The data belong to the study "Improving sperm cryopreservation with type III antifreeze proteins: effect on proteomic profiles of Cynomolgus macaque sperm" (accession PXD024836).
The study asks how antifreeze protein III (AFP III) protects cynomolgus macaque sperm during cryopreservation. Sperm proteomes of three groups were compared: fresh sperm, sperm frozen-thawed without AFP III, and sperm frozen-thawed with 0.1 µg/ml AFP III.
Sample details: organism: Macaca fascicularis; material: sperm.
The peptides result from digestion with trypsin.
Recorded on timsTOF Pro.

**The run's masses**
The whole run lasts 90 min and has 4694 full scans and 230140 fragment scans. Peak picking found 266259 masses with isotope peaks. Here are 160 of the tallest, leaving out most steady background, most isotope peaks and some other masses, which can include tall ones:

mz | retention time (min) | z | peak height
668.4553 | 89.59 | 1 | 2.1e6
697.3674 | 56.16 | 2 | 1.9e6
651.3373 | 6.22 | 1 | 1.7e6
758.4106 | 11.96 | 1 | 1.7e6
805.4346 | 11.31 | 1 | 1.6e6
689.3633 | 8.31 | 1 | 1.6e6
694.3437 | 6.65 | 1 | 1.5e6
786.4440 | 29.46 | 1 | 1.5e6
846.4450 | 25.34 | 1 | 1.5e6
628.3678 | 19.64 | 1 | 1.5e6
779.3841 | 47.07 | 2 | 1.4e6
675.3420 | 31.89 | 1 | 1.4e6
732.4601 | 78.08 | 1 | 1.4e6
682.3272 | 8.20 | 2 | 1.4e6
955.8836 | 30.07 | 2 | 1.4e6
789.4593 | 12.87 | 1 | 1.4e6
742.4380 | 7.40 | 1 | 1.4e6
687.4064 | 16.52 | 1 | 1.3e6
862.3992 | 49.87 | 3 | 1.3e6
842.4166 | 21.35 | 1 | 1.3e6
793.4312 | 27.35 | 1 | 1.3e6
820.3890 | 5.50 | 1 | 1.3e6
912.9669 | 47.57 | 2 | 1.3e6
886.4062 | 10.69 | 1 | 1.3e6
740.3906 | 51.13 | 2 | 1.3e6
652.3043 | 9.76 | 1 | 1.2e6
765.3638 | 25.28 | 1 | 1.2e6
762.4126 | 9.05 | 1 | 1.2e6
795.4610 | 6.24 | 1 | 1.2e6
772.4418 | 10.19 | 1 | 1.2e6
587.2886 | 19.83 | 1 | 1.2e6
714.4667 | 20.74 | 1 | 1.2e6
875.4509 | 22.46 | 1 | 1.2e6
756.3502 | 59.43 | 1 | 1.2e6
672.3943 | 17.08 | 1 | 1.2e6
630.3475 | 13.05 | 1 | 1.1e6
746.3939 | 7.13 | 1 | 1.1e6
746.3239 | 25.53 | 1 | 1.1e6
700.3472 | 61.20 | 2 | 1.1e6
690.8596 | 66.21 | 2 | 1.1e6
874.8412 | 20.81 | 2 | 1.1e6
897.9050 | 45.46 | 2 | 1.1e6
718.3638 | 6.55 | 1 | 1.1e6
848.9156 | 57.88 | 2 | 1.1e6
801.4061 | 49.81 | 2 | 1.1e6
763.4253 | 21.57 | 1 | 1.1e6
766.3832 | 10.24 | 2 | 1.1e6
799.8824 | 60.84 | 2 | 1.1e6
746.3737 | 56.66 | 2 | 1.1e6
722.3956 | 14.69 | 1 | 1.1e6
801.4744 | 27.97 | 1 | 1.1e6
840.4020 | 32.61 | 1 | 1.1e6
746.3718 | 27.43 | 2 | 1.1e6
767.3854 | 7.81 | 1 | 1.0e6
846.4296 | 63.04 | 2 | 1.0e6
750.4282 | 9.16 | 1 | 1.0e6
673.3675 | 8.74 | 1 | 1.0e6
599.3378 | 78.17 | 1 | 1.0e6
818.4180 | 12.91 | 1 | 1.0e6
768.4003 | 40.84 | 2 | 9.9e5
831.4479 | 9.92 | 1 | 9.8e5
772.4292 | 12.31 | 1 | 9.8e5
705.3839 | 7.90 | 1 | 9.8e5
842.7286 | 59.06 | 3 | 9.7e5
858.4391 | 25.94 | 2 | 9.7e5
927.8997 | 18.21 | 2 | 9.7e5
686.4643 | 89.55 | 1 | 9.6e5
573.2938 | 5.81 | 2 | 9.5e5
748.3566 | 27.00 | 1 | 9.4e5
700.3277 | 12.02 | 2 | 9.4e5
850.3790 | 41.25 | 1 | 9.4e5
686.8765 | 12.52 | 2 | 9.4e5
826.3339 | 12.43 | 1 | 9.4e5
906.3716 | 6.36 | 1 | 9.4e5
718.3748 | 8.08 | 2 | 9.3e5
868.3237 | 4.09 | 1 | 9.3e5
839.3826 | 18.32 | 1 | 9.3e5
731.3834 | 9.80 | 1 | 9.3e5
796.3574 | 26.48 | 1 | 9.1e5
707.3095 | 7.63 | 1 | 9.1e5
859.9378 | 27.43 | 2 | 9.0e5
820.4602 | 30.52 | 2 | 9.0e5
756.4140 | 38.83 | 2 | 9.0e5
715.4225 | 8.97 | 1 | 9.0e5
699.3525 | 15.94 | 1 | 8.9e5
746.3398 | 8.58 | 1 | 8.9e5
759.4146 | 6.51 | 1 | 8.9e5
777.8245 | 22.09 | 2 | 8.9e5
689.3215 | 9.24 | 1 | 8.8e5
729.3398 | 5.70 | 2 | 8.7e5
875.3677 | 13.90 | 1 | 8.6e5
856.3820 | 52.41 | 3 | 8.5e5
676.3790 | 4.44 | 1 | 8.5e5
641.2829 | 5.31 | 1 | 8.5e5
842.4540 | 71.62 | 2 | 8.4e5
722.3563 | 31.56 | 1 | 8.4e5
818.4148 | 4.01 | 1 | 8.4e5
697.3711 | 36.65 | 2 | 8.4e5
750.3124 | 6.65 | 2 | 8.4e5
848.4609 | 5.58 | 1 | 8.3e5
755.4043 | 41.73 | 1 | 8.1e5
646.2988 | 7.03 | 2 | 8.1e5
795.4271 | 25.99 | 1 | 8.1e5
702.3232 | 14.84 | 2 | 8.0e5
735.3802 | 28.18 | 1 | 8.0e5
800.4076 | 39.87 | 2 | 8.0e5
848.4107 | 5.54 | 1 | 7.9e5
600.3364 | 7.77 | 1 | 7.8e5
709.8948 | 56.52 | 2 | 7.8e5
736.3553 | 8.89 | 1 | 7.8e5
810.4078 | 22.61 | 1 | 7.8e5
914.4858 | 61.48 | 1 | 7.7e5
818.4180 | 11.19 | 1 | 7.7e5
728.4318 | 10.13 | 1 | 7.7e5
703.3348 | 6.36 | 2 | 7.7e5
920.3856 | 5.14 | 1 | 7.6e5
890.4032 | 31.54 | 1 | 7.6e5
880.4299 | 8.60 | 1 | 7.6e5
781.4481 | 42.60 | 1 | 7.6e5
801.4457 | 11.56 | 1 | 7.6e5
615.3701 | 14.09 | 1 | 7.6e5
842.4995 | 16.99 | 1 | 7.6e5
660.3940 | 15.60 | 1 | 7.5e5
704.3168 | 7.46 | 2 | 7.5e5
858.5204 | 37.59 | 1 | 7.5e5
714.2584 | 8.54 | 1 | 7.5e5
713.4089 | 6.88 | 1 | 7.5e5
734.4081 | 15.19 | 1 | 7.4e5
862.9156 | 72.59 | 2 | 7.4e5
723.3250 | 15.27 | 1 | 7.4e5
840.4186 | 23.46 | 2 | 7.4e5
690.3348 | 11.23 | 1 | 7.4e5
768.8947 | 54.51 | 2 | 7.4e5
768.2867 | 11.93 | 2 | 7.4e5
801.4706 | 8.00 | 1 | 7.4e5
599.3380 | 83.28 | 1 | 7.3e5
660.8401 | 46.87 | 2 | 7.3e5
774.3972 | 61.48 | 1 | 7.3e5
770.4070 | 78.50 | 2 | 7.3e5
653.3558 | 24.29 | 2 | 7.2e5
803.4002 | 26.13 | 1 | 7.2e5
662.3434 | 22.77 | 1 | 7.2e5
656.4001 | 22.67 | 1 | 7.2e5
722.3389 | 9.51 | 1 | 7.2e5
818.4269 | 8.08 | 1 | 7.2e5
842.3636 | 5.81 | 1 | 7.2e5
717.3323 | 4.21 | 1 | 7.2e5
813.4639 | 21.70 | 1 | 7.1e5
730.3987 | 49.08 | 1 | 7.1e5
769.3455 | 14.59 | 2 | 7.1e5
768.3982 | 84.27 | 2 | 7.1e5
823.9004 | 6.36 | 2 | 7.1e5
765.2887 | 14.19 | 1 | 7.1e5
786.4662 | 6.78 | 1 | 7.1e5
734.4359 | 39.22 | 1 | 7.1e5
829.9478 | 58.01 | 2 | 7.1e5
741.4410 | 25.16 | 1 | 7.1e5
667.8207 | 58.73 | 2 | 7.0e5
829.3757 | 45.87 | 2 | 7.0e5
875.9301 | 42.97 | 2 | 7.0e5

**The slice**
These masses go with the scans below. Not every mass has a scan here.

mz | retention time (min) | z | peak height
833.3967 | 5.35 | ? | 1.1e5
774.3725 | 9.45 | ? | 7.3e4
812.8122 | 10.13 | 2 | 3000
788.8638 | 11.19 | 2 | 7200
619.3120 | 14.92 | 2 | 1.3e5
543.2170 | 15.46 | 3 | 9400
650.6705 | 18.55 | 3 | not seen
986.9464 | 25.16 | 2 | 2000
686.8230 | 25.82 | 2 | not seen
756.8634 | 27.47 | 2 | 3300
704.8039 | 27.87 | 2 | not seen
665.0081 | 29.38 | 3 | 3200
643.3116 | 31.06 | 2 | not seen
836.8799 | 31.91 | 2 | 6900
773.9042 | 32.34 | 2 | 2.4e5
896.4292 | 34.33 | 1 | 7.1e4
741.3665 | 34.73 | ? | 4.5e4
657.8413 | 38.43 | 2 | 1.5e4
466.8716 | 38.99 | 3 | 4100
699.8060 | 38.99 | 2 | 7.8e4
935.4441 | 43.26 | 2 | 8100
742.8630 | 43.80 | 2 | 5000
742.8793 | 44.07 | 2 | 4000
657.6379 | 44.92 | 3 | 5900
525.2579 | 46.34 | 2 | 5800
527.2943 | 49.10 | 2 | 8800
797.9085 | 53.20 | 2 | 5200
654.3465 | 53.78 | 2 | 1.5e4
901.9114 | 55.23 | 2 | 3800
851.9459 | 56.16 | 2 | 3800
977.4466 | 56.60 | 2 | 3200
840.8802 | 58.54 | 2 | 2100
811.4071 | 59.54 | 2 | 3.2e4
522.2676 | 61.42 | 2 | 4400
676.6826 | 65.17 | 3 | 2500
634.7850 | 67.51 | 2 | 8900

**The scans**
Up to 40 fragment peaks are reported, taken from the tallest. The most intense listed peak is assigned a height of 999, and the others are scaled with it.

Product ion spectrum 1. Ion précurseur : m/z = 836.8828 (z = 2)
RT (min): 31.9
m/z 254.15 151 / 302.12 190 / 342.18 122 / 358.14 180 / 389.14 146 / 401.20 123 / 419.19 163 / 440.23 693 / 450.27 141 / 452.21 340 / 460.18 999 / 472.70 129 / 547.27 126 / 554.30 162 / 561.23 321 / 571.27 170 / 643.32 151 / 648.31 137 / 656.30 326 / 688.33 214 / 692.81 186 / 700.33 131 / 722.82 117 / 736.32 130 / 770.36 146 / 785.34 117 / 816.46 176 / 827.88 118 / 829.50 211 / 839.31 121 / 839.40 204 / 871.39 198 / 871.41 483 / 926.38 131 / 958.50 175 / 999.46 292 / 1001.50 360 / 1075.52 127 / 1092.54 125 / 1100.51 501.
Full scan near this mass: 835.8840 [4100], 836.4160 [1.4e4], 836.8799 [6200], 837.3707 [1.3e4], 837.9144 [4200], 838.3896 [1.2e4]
Fragment ions:
440.23	y3
571.27	y4
770.36	y6
871.41	y7
999.46	y8
1100.51	y9
700.33	y12^2+
389.14	b3
460.18	b4
656.30	b6-18
785.34	b7-17
827.88	precursor-18^2+
401.20	internal DALT
Proposed sequence: SWDALTQTQAMHQR, probability 99%

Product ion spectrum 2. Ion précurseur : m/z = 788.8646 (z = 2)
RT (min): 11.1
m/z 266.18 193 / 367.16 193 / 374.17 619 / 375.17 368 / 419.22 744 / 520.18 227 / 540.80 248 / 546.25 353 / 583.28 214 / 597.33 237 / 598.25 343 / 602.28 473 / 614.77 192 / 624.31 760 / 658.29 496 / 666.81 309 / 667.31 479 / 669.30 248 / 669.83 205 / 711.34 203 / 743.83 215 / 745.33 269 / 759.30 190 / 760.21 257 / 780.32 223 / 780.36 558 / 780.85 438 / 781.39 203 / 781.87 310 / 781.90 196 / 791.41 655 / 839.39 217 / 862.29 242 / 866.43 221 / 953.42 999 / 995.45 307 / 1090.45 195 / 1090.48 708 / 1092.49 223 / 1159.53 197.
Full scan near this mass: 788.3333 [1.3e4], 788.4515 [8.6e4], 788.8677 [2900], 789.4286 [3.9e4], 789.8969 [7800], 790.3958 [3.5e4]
Fragment ions:
419.22	y4
953.42	y8
1090.48	y9
602.28	y10^2+
666.81	y11^2+
374.17	b3
624.31	b5
995.45	b8
658.29	y11-17^2+
614.77	b10-17^2+
780.36	precursor-17^2+
Proposed sequence: MIELHNQEYSQGK, probability 99%

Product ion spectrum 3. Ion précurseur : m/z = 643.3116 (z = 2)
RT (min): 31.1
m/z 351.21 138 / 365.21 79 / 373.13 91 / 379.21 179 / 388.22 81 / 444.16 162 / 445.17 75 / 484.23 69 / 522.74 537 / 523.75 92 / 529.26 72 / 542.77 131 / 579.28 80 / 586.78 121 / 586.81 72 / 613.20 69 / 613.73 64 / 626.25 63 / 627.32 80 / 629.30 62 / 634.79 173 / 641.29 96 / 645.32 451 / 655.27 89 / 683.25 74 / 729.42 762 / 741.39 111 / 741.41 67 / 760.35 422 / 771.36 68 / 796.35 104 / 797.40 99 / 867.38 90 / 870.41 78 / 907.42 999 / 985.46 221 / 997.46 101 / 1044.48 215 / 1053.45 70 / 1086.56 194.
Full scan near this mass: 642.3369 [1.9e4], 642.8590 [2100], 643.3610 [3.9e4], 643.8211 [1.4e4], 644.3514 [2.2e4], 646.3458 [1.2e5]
Fragment ions:
388.22	y3
645.32	y5
760.35	y6
907.42	y7
1044.48	y8
522.74	y8^2+
579.28	y9^2+
379.21	b4
641.29	b6
997.46	b9
627.32	y5-18
351.21	a4
634.79	precursor-17^2+
373.13	internal DQE
Proposed sequence: AGLHFDQEVNR, probability 99%

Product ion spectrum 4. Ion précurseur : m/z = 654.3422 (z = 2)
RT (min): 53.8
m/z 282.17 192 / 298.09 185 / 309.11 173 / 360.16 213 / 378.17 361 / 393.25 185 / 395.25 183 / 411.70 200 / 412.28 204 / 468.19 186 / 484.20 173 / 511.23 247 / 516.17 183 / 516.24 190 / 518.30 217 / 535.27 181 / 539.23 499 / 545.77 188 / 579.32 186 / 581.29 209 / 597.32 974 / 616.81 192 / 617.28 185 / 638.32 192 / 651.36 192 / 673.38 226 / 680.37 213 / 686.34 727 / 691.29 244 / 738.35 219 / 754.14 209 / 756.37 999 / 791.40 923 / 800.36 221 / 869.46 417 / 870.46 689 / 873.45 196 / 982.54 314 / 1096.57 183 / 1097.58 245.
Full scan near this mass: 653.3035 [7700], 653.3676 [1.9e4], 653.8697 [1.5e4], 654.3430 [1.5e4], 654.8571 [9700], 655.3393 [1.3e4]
Fragment ions:
378.17	y3
756.37	y7
869.46	y8
982.54	y9
1096.57	y10
597.32	y11^2+
680.37	b7
545.77	b10^2+
581.29	b11^2+
309.11	b3-17
535.27	b5-17
1097.58	y10 13C
Proposed sequence: NPNLLAGIHC[+57.0215]AK, probability 99%

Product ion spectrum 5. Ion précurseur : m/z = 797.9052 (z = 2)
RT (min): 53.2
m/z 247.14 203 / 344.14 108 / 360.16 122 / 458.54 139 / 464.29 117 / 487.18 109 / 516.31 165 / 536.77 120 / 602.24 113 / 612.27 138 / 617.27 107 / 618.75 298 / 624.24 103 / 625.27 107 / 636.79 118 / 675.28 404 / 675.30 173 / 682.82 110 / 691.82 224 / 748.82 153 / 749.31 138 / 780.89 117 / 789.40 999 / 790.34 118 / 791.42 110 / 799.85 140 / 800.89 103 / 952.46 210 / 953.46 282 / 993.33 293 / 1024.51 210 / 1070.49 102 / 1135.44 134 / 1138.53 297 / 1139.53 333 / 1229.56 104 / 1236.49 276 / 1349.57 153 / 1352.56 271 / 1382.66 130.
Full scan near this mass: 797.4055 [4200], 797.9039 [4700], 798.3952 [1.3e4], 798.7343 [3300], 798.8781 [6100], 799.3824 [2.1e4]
Fragment ions:
516.31	y4
789.40	y7
952.46	y8
1138.53	y10
1382.66	y12
691.82	y12^2+
682.82	y12-18^2+
1139.53	y10 13C
Proposed sequence: IVLMDAYGSELVER, probability 90%

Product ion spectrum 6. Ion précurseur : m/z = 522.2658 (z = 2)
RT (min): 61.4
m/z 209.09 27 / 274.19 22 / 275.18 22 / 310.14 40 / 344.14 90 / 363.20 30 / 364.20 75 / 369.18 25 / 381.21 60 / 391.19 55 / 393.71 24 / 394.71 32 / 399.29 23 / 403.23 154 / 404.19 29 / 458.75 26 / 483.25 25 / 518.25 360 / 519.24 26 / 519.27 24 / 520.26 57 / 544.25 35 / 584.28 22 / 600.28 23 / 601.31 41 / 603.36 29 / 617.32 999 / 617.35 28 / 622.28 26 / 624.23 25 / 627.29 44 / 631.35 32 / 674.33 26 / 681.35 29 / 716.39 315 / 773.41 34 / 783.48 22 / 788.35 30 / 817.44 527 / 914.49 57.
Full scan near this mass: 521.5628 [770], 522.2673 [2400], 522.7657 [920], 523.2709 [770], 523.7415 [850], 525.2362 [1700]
Fragment ions:
274.19	y2
403.23	y3
518.25	y4
617.32	y5
716.39	y6
817.44	y7
914.49	y8
209.09	b2-18
310.14	b3-18
344.14	internal VDE
Proposed sequence: EPTVVDEVR, probability 99%

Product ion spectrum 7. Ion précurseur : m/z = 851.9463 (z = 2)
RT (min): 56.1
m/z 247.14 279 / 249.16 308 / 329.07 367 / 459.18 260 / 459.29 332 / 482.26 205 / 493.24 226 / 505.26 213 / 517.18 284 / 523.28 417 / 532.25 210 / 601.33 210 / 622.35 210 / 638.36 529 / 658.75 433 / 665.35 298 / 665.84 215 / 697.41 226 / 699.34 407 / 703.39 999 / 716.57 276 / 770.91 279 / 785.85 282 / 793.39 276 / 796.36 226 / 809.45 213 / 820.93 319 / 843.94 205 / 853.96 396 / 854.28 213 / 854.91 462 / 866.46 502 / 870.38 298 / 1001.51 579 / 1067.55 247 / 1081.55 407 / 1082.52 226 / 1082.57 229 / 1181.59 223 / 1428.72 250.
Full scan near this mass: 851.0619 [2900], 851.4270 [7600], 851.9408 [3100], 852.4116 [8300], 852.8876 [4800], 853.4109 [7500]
Fragment ions:
703.39	y7
866.46	y8
1081.55	y10
523.28	b4
622.35	b5
249.16	a2
459.29	internal IVFV
Proposed sequence: YIVFVTNYPLTTSGK, probability 90%

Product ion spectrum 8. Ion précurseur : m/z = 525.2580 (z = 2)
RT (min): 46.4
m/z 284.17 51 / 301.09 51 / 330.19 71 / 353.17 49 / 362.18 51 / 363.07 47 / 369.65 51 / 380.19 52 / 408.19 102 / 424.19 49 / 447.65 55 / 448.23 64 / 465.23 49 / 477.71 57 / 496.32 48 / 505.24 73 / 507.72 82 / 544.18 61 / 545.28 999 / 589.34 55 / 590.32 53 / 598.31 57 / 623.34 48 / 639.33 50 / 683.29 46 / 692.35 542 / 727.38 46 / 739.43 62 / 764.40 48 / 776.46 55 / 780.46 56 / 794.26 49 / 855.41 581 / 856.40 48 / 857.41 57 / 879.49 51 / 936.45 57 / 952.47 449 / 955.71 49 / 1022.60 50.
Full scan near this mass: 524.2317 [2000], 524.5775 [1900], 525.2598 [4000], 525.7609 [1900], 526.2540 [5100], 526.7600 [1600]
Fragment ions:
448.23	y3
545.28	y4
692.35	y5
855.41	y6
952.47	y7
505.24	b4
857.41	b7-18
408.19	internal PYF
Proposed sequence: PPYFPLC[+57.0215]R, probability 99%

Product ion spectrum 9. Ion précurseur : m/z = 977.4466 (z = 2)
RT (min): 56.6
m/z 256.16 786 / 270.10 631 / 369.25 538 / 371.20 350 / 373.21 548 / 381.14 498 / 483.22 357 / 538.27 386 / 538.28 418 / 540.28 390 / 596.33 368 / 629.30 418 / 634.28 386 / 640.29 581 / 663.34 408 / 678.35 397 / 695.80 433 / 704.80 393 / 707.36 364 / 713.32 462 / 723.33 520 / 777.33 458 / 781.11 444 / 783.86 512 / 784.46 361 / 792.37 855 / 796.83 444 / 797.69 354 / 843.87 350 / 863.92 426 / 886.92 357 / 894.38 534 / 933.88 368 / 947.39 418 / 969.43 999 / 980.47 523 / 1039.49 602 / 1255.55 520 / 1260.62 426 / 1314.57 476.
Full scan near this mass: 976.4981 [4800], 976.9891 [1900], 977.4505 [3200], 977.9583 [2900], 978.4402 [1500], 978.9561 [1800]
Fragment ions:
373.21	y3
640.29	b6
713.32	y11-17^2+
381.14	b4-18
Proposed sequence: [-17.0265]-QGTELQFEHLNWDPEK, probability 60%

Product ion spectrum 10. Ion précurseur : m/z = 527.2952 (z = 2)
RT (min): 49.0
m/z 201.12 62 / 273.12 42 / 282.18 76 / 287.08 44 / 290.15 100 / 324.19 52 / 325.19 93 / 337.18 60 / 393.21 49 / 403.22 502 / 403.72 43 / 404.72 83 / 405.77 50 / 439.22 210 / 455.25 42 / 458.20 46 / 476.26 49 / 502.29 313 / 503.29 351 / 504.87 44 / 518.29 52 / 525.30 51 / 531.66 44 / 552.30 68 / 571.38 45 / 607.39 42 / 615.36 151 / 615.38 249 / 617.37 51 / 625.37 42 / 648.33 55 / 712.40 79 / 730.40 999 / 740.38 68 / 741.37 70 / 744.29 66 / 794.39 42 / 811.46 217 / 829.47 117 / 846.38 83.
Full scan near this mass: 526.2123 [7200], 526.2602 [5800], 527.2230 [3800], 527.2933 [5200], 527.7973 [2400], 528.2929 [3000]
Fragment ions: nothing assigned
Proposed sequence: none found

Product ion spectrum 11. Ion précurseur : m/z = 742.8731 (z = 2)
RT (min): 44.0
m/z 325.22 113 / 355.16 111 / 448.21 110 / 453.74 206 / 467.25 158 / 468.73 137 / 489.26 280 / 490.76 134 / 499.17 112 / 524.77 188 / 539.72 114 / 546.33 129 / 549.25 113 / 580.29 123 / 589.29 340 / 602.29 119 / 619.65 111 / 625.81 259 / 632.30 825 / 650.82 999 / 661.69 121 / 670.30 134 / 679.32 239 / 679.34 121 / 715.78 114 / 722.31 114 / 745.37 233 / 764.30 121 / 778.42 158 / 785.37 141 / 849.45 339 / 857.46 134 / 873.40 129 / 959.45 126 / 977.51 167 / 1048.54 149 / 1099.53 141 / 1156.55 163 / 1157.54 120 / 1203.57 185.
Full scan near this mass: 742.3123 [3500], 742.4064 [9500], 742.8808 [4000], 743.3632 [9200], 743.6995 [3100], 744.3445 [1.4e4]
Fragment ions:
778.42	b9
849.45	b10
453.74	b11^2+
977.51	b12
489.26	b12^2+
1048.54	b13
524.77	b13^2+
589.29	b14^2+
580.29	b14-18^2+
Proposed sequence: GATGHLLGAAGAAEAAF, probability 60%

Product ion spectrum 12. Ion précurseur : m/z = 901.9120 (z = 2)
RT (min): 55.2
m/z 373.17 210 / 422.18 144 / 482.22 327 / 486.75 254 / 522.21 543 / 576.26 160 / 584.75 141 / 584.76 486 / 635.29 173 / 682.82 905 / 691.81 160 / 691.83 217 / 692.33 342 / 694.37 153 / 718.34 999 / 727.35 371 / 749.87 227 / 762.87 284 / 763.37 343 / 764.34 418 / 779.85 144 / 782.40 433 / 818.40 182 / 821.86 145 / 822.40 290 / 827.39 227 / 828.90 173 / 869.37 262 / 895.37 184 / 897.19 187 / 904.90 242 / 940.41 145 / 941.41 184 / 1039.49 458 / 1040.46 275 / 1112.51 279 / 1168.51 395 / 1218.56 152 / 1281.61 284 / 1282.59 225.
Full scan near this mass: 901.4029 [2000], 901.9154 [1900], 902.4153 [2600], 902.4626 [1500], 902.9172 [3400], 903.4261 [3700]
Fragment ions:
522.21	y5
764.34	y7
869.37	b8
940.41	b9
1039.49	b10
1168.51	b11
584.76	b11^2+
1281.61	b12
691.83	b13^2+
727.35	b14^2+
762.87	b15^2+
827.39	b16^2+
682.82	b13-18^2+
718.34	b14-18^2+
818.40	b16-18^2+
373.17	internal TAAE
Proposed sequence: IASEMAHEAVELTAAEM, probability 99%

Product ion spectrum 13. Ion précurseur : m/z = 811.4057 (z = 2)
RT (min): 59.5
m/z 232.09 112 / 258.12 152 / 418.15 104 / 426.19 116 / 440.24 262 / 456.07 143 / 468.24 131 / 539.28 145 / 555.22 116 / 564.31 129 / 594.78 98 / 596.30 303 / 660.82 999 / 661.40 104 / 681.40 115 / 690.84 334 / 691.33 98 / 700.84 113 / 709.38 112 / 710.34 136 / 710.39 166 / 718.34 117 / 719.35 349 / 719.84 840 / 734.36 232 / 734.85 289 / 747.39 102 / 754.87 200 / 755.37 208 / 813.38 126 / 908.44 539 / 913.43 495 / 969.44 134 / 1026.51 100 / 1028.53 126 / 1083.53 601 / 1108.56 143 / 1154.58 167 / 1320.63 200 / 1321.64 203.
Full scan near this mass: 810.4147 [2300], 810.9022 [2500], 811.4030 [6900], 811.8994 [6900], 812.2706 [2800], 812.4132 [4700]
Fragment ions:
564.31	y4
913.43	y7
1026.51	y8
1083.53	y9
1154.58	y10
690.84	y12^2+
719.35	y13^2+
754.87	y14^2+
468.24	b5
539.28	b6
596.30	b7
709.38	b8
710.34	y5-17
440.24	a5
755.37	y14^2+ 13C
Proposed sequence: LAGPEAGLGEYLFER, probability 99%

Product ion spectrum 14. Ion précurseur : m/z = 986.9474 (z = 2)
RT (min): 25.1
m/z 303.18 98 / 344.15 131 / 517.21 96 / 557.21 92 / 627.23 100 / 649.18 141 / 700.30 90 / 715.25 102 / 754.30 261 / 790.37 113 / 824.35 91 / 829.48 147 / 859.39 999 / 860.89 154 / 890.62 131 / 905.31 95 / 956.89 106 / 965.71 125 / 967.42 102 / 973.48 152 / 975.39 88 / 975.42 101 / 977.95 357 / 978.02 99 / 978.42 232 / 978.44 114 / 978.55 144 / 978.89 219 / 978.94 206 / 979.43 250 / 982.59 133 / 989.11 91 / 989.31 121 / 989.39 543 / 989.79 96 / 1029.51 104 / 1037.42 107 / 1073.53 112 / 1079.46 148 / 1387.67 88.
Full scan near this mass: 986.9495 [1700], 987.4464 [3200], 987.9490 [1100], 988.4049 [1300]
Fragment ions:
303.18	y2
859.39	y7
1073.53	y9
1387.67	y12
344.15	b3
700.30	b7
754.30	b8-17
977.95	precursor-18^2+
978.44	precursor-17^2+
978.94	precursor-17^2+ 13C
Proposed sequence: QQSGNANAETLPSGWEQR, probability 90%

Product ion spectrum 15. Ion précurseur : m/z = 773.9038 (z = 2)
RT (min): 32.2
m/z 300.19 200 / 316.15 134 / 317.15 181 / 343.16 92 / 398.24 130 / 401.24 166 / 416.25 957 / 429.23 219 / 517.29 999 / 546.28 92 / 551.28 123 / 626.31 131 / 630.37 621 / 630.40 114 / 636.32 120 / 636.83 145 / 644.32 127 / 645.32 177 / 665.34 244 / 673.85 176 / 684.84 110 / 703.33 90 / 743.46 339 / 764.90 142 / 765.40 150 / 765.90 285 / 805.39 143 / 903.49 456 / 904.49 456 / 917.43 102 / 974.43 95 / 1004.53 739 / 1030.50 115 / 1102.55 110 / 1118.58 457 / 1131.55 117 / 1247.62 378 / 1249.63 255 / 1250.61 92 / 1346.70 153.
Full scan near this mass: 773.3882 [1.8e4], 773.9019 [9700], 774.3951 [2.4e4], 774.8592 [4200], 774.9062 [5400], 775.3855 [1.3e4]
Fragment ions:
416.25	y4
517.29	y5
630.37	y6
743.46	y7
903.49	y8
1004.53	y9
1118.58	y10
1247.62	y11
1346.70	y12
673.85	y12^2+
300.19	b3
429.23	b4
644.32	b6
917.43	b8
1030.50	b9
1131.55	b10
398.24	y4-18
551.28	y10-17^2+
665.34	y12-17^2+
626.31	b6-18
764.90	precursor-18^2+
765.40	precursor-17^2+
343.16	internal VEN
904.49	y8 13C
Proposed sequence: SIVENTC[+57.0215]IITPTAK, probability 99%

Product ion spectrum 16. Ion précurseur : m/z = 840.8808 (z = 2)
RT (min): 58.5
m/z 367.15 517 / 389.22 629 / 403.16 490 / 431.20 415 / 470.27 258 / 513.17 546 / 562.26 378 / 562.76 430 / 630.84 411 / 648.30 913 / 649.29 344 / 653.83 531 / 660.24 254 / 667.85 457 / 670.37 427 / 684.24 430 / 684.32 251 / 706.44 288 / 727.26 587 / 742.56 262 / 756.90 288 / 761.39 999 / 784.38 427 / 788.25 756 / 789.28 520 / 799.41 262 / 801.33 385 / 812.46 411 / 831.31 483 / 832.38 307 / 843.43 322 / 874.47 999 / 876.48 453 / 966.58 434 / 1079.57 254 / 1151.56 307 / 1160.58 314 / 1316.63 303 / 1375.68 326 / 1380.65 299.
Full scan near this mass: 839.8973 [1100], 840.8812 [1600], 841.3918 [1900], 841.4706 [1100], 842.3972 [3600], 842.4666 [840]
Fragment ions:
389.22	y3
648.30	y5
761.39	y6
874.47	y7
684.32	y11^2+
470.27	y4-18
513.17	b5-18
660.24	b6-18
789.28	b7-18
832.38	precursor-17^2+
Proposed sequence: EPSC[+57.0215]GFELLC[+57.0215]VDVR, probability 90%

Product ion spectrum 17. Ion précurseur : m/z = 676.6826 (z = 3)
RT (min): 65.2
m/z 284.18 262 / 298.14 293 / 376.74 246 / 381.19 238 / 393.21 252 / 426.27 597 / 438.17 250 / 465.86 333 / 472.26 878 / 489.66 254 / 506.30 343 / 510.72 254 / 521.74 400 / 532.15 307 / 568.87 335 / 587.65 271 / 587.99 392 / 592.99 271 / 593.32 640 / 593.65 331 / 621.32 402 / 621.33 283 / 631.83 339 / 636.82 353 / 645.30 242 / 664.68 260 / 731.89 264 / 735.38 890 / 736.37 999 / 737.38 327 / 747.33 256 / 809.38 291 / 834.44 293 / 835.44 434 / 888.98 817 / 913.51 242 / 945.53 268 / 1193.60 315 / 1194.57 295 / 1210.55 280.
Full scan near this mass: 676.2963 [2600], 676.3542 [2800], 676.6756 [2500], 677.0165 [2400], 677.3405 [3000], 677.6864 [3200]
Fragment ions:
506.30	y4
621.33	y5
735.38	y6
834.44	y7
888.98	y16^2+
592.99	y16^3+
472.26	b9^2+
1193.60	b11
731.89	y13-17^2+
426.27	internal PSLK
593.32	y16^3+ 13C
Proposed sequence: SYPSLKPLGSYVNDFLAR picked at isotope +1, probability 80%

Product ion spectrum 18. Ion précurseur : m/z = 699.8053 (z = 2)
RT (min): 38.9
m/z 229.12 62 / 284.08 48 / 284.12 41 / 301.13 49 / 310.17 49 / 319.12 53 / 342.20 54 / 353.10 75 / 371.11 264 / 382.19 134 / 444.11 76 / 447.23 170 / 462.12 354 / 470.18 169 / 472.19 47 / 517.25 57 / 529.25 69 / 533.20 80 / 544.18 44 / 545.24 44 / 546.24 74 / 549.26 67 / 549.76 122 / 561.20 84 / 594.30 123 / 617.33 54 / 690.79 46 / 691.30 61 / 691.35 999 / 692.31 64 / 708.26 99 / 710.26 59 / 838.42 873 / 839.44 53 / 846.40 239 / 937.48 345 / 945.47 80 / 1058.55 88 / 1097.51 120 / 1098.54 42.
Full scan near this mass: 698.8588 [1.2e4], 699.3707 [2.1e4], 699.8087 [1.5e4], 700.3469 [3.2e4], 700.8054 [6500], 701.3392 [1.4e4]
Fragment ions:
310.17	y2
447.23	y3
594.30	y4
691.35	y5
838.42	y6
937.48	y7
1097.51	y8
549.26	y8^2+
462.12	b4
561.20	b5
708.26	b6
284.08	b3-18
444.11	b4-18
690.79	precursor-18^2+
301.13	internal HY
382.19	internal PFH
529.25	internal FPFH
Proposed sequence: DGEC[+57.0215]VFPFHYK, probability 99%

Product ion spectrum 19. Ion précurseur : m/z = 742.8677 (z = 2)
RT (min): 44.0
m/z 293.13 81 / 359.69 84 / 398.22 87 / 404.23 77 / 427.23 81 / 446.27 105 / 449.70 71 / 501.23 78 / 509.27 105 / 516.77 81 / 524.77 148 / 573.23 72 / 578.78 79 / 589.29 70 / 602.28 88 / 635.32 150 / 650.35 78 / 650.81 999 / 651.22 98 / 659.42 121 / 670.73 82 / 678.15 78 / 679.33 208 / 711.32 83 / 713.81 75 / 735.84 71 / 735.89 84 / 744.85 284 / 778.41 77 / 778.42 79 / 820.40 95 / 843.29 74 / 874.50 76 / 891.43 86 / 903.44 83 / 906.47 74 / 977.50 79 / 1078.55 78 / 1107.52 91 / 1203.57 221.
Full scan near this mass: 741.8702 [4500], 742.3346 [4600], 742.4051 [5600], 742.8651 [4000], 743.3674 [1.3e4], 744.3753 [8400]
Fragment ions:
650.35	b7
778.42	b9
906.47	b11
977.50	b12
524.77	b13^2+
589.29	b14^2+
Proposed sequence: GATGHLLGAAGAAEAAF, probability 80%

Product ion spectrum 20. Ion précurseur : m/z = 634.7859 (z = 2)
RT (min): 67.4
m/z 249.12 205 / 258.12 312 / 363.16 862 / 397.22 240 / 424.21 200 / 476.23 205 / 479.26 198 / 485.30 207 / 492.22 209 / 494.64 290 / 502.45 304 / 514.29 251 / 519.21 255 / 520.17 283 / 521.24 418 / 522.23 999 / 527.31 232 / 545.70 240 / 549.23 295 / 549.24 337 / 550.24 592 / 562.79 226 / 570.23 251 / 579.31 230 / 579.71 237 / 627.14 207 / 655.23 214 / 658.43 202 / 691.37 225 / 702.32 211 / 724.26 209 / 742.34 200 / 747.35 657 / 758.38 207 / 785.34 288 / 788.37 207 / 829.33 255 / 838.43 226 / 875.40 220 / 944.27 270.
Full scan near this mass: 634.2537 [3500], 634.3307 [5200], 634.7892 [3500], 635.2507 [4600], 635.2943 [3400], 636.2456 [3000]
Fragment ions:
522.23	y4
363.16	b3
549.24	b4
747.35	b6
702.32	y6-18
Proposed sequence: YQAWPTPQMF, probability 40%

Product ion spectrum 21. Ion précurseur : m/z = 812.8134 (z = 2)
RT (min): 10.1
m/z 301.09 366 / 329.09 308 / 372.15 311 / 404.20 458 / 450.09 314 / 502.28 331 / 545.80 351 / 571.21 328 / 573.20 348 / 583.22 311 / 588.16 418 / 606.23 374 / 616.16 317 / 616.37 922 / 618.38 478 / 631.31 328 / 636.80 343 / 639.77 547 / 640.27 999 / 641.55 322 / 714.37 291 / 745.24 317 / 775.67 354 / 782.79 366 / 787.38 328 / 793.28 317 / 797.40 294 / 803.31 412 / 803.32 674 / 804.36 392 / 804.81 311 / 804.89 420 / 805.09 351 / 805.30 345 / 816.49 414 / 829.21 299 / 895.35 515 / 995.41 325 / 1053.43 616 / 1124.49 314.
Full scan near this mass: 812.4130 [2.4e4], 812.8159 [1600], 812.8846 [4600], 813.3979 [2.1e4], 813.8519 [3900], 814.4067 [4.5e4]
Fragment ions:
404.20	y3
995.41	y8
639.77	y11^2+
573.20	b5
329.09	b3-18
Proposed sequence: EGC[+57.0215]PEGTTEEMC[+57.0215]PK, probability 65%

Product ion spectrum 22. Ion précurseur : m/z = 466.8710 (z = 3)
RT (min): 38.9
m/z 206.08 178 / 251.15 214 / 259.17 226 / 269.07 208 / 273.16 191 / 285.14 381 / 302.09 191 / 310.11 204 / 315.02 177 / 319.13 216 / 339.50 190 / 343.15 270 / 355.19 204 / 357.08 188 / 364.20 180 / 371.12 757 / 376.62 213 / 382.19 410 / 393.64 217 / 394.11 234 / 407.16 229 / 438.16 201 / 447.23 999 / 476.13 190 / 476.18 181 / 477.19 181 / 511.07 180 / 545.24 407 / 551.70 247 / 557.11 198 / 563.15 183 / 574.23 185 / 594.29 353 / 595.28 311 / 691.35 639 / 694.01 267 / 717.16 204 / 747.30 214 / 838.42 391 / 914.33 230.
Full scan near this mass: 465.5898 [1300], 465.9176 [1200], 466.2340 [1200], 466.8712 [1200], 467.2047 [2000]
Same neutral mass as scan 18, in a different charge state and at about the same time. Recurring here: that scan's y3, y4, y5 and y6.
Fragment ions:
447.23	y3
594.29	y4
691.35	y5
838.42	y6
302.09	b3
545.24	internal PFHY
Proposed sequence: DGEC[+57.0215]VFPFHYK, probability 99%

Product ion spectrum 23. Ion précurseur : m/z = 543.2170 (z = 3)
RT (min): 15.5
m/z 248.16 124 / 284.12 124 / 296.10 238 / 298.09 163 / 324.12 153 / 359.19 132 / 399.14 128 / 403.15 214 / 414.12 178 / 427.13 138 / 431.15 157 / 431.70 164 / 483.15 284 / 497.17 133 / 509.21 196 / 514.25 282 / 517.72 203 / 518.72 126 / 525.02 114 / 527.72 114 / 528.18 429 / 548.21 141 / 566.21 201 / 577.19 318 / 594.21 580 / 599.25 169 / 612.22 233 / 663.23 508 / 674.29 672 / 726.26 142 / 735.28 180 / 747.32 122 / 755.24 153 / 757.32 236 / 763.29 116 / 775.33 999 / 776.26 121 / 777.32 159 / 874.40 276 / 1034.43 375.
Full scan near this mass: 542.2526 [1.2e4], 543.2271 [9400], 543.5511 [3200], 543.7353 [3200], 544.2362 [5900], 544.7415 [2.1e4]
Fragment ions:
248.16	y2
514.25	y4
674.29	y5
775.33	y6
874.40	y7
1034.43	y8
517.72	y8^2+
599.25	y9^2+
431.15	b4
594.21	b5
359.19	y3-18
757.32	y6-18
509.21	y8-17^2+
403.15	a4
566.21	a5
298.09	internal C[+57.0215]H
399.14	internal TC[+57.0215]H
427.13	internal C[+57.0215]HE
528.18	internal TC[+57.0215]HE
Proposed sequence: GED[-18.0106]FYC[+57.0215]VTC[+57.0215]HETK, probability 50%; or GE[-18.0106]DFYC[+57.0215]VTC[+57.0215]HETK, probability 40%
Same sequence; the site is what is uncertain.

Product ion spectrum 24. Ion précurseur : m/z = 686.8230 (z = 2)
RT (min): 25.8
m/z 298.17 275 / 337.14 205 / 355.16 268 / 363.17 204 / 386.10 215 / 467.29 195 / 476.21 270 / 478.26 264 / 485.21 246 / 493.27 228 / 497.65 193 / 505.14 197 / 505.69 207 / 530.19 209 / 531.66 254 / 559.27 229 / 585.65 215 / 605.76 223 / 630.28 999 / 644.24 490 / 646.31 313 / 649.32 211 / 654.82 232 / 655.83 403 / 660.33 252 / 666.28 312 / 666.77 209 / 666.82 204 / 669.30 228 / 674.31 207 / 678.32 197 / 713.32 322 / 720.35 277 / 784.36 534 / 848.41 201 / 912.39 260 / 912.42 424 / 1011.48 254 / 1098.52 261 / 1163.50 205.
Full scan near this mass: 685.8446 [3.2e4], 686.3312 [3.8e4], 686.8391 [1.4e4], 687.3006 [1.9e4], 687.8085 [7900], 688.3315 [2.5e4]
Fragment ions:
485.21	y3
713.32	y5
784.36	y6
912.42	y7
630.28	y10^2+
298.17	b3
660.33	b6
649.32	y5-64
848.41	y7-64
1011.48	y8-64
654.82	precursor-64^2+
678.32	precursor-17^2+
476.21	internal PSYQ
646.31	internal PSYQAV
Proposed sequence: LPSYQAVEYM[+15.9949]R, probability 99%

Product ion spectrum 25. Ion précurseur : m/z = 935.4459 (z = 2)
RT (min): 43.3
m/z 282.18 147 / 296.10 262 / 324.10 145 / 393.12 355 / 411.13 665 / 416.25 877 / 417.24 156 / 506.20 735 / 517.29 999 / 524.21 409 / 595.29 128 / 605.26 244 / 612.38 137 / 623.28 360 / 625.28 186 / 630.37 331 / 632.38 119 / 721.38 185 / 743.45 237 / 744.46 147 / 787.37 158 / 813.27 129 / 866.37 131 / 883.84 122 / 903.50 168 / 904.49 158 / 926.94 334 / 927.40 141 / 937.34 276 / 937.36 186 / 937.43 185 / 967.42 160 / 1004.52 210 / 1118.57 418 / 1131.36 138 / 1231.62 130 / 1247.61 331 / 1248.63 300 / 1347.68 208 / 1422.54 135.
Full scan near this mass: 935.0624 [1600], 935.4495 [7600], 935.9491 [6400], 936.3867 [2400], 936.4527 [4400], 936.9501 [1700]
Against scan 15, this peptide measures about 323.08 Da heavier. Shared peaks include that scan's y4, y5, y6, y7, y8, y9, y10 and y11. Moved by the same mass: that scan's b3 to 623.28 (b5 here), b6 to 967.42 (b8 here).
Fragment ions:
416.25	y4
517.29	y5
630.37	y6
743.45	y7
903.50	y8
1004.52	y9
1118.57	y10
1247.61	y11
324.10	b2
411.13	b3
524.21	b4
623.28	b5
866.37	b7
967.42	b8
612.38	y6-18
721.38	y13-18^2+
393.12	b3-18
506.20	b4-18
605.26	b5-18
296.10	a2
926.94	precursor-17^2+
Proposed sequence: C[+57.0215]YSIVENTC[+57.0215]IITPTAK, probability 99%

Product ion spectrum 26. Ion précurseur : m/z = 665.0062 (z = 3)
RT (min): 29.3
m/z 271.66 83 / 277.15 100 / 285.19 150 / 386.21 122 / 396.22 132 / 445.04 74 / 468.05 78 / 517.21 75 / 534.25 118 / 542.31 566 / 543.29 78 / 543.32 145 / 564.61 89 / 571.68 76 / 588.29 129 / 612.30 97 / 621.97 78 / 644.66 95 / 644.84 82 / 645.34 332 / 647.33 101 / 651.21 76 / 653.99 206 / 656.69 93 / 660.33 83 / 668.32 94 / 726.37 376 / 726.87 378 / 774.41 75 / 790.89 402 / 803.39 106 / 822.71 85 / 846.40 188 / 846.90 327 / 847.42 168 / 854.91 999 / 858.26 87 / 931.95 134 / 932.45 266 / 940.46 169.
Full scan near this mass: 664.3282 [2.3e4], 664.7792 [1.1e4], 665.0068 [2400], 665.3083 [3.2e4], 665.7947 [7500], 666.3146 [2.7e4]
Fragment ions:
542.31	y4
271.66	y4^2+
588.29	y9^2+
644.84	y10^2+
790.89	y12^2+
854.91	y13^2+
940.46	y14^2+
285.19	b2
726.37	b11^2+
846.40	y13-17^2+
931.95	y14-17^2+
396.22	b3-17
660.33	b10-17^2+
277.15	internal YL
534.25	internal QEYL
726.87	b11^2+ 13C
846.90	y13-17^2+ 13C
932.45	y14-17^2+ 13C
Proposed sequence: LK[+43.0058]QEYLLQYNDPNRR, probability 40%

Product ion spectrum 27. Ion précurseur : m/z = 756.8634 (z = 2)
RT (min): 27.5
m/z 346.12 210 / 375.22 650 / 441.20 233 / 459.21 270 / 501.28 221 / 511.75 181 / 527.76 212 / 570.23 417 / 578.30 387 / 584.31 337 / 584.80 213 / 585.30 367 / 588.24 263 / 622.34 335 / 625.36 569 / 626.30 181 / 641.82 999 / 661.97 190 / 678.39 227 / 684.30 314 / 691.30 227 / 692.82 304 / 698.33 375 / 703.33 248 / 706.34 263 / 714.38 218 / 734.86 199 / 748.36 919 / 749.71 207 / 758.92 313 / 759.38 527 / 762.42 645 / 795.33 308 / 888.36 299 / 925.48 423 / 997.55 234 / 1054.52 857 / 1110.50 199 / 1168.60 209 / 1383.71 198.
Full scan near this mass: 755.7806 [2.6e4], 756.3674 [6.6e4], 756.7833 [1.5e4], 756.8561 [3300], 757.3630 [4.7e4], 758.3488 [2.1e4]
Fragment ions:
375.22	y3
625.36	y5
762.42	y6
925.48	y7
1054.52	y8
527.76	y8^2+
584.31	y9^2+
641.82	y10^2+
706.34	y11^2+
346.12	b3
459.21	b4
588.24	b5
888.36	b7
626.30	b10^2+
441.20	b4-18
570.23	b5-18
748.36	precursor-17^2+
Proposed sequence: TEDLEYHHLLDK, probability 99%

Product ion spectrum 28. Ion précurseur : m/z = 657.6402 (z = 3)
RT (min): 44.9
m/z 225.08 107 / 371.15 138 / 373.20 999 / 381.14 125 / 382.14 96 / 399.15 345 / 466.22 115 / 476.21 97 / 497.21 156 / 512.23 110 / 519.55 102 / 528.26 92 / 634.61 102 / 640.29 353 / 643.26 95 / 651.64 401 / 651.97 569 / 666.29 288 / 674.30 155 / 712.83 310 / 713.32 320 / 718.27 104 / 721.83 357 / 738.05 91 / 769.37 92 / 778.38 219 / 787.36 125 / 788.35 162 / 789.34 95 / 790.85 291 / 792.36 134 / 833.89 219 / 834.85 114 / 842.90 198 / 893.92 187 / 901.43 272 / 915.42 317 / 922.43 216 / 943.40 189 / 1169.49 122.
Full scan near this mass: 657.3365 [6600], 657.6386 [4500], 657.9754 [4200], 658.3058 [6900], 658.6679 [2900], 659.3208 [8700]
Fragment ions:
373.20	y3
674.30	y5
788.35	y6
901.43	y7
721.83	y11^2+
778.38	y12^2+
842.90	y13^2+
712.83	y11-18^2+
713.32	y11-17^2+
769.37	y12-18^2+
833.89	y13-18^2+
399.15	b4-17
512.23	b5-17
640.29	b6-17
787.36	b7-17
915.42	b8-18
790.85	b13-18^2+
651.64	precursor-18^3+
651.97	precursor-17^3+
Proposed sequence: QGTELQFEHLNWDPEK, probability 90%

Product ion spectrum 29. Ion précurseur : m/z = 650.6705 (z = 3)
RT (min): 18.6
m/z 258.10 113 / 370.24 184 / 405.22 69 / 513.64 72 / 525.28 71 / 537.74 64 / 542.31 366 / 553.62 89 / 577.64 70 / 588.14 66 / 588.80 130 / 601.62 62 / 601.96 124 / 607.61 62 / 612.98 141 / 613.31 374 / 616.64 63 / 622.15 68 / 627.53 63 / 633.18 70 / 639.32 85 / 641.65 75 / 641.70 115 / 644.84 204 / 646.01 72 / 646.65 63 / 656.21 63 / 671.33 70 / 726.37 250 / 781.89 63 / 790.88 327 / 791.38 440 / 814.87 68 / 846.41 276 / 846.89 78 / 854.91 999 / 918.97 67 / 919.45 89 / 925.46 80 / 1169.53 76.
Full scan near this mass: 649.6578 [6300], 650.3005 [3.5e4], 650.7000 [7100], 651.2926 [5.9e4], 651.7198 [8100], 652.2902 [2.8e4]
Fragment ions:
542.31	y4
644.84	y10^2+
726.37	y11^2+
790.88	y12^2+
854.91	y13^2+
918.97	y14^2+
612.98	y14^3+
370.24	b3
525.28	y4-17
639.32	y5-18
258.10	internal QE
791.38	y12^2+ 13C
Proposed sequence: LKQEYLLQYNDPNRR, probability 90%

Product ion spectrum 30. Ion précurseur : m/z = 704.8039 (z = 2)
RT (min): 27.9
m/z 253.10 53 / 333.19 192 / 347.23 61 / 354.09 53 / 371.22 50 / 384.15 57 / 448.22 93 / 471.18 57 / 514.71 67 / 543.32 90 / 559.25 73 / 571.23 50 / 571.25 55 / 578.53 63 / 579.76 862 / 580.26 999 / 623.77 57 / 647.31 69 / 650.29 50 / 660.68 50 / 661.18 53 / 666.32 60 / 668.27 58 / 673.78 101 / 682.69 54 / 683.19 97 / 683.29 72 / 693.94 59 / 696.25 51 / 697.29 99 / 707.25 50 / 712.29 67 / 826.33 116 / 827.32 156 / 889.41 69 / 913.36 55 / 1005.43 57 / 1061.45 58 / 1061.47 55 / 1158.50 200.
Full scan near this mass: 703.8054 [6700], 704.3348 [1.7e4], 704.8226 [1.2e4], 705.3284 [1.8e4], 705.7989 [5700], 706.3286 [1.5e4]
Fragment ions:
333.19	y2
448.22	y3
647.31	y5
889.41	y7
1061.45	y9
1158.50	y10
579.76	y10^2+
559.25	y4-17
571.25	y10-17^2+
580.26	y10^2+ 13C
Proposed sequence: YSPGDNQAQDWK, probability 99%

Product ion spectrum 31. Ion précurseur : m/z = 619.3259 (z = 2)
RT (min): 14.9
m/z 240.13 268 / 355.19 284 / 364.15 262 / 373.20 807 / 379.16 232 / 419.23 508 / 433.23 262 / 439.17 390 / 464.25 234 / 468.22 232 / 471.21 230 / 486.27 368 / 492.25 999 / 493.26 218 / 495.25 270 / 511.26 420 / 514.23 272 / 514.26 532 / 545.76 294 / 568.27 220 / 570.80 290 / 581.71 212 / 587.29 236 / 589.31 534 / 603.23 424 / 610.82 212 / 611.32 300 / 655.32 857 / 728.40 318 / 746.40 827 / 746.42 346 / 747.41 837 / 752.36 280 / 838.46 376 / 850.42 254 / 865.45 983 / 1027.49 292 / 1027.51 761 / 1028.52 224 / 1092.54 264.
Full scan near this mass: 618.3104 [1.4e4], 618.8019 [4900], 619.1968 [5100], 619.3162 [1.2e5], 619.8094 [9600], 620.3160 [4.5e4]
Fragment ions:
373.20	y3
746.40	y6
1027.51	y9
514.26	y9^2+
570.80	y10^2+
355.19	b4
492.25	b5
589.31	b6
752.36	b7
865.45	b8
433.23	b8^2+
728.40	y6-18
464.25	a5
610.82	precursor-17^2+
Proposed sequence: PISGHPYLPEK, probability 99%

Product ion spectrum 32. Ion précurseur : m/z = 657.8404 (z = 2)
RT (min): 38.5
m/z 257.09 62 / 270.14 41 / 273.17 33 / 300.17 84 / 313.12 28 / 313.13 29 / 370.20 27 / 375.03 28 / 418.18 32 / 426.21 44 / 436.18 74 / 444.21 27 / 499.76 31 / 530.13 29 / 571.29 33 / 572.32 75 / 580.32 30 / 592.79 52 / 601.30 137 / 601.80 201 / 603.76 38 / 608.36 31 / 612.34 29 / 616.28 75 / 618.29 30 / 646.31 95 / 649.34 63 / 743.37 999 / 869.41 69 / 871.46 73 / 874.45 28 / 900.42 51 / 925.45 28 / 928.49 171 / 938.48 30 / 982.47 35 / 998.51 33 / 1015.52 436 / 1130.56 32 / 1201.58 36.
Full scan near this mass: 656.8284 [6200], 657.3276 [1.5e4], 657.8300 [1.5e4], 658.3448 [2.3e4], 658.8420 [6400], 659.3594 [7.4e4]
Fragment ions:
436.18	y3
646.31	y5
743.37	y6
871.46	y7
928.49	y8
1015.52	y9
1201.58	y10
601.30	y10^2+
300.17	b2
572.32	b5
592.79	y10-17^2+
426.21	b4-18
649.34	precursor-17^2+
370.20	internal SGKP
601.80	y10^2+ 13C
Proposed sequence: IWSGKPPIC[+57.0215]EK, probability 50%; or IWSGKPPLC[+57.0215]EK, probability 50%
These differ only by I and L, which have the same mass.

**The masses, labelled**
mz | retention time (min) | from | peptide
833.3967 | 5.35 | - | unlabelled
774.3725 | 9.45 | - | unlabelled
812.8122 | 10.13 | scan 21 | EGC[+57.0215]PEGTTEEMC[+57.0215]PK (uncertain)
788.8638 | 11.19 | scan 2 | MIELHNQEYSQGK
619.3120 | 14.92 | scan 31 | PISGHPYLPEK
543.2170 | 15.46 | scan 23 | GED[-18.0106]FYC[+57.0215]VTC[+57.0215]HETK (site uncertain)
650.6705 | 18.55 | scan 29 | LKQEYLLQYNDPNRR
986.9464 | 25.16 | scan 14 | QQSGNANAETLPSGWEQR
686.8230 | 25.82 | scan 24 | LPSYQAVEYM[+15.9949]R
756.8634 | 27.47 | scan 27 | TEDLEYHHLLDK
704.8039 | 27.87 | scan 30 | YSPGDNQAQDWK
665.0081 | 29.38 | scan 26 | LK[+43.0058]QEYLLQYNDPNRR (only a guess)
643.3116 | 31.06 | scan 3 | AGLHFDQEVNR
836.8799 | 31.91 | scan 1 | SWDALTQTQAMHQR
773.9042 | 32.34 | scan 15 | SIVENTC[+57.0215]IITPTAK
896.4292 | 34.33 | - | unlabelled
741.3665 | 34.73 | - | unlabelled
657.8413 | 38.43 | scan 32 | IWSGKPPIC[+57.0215]EK (I or L uncertain)
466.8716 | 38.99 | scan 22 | DGEC[+57.0215]VFPFHYK
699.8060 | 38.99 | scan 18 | DGEC[+57.0215]VFPFHYK
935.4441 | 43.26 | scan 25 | C[+57.0215]YSIVENTC[+57.0215]IITPTAK
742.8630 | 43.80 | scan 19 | GATGHLLGAAGAAEAAF (uncertain)
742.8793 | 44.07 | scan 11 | GATGHLLGAAGAAEAAF (uncertain)
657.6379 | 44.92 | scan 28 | QGTELQFEHLNWDPEK
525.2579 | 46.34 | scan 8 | PPYFPLC[+57.0215]R
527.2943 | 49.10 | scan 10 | unlabelled
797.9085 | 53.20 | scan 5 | IVLMDAYGSELVER
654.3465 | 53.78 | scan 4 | NPNLLAGIHC[+57.0215]AK
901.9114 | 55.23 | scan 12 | IASEMAHEAVELTAAEM
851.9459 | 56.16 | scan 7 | YIVFVTNYPLTTSGK
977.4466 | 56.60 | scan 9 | [-17.0265]-QGTELQFEHLNWDPEK (uncertain)
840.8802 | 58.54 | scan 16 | EPSC[+57.0215]GFELLC[+57.0215]VDVR
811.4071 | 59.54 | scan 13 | LAGPEAGLGEYLFER
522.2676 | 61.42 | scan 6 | EPTVVDEVR
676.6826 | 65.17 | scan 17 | SYPSLKPLGSYVNDFLAR picked at isotope +1 (uncertain)
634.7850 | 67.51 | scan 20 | YQAWPTPQMF (only a guess)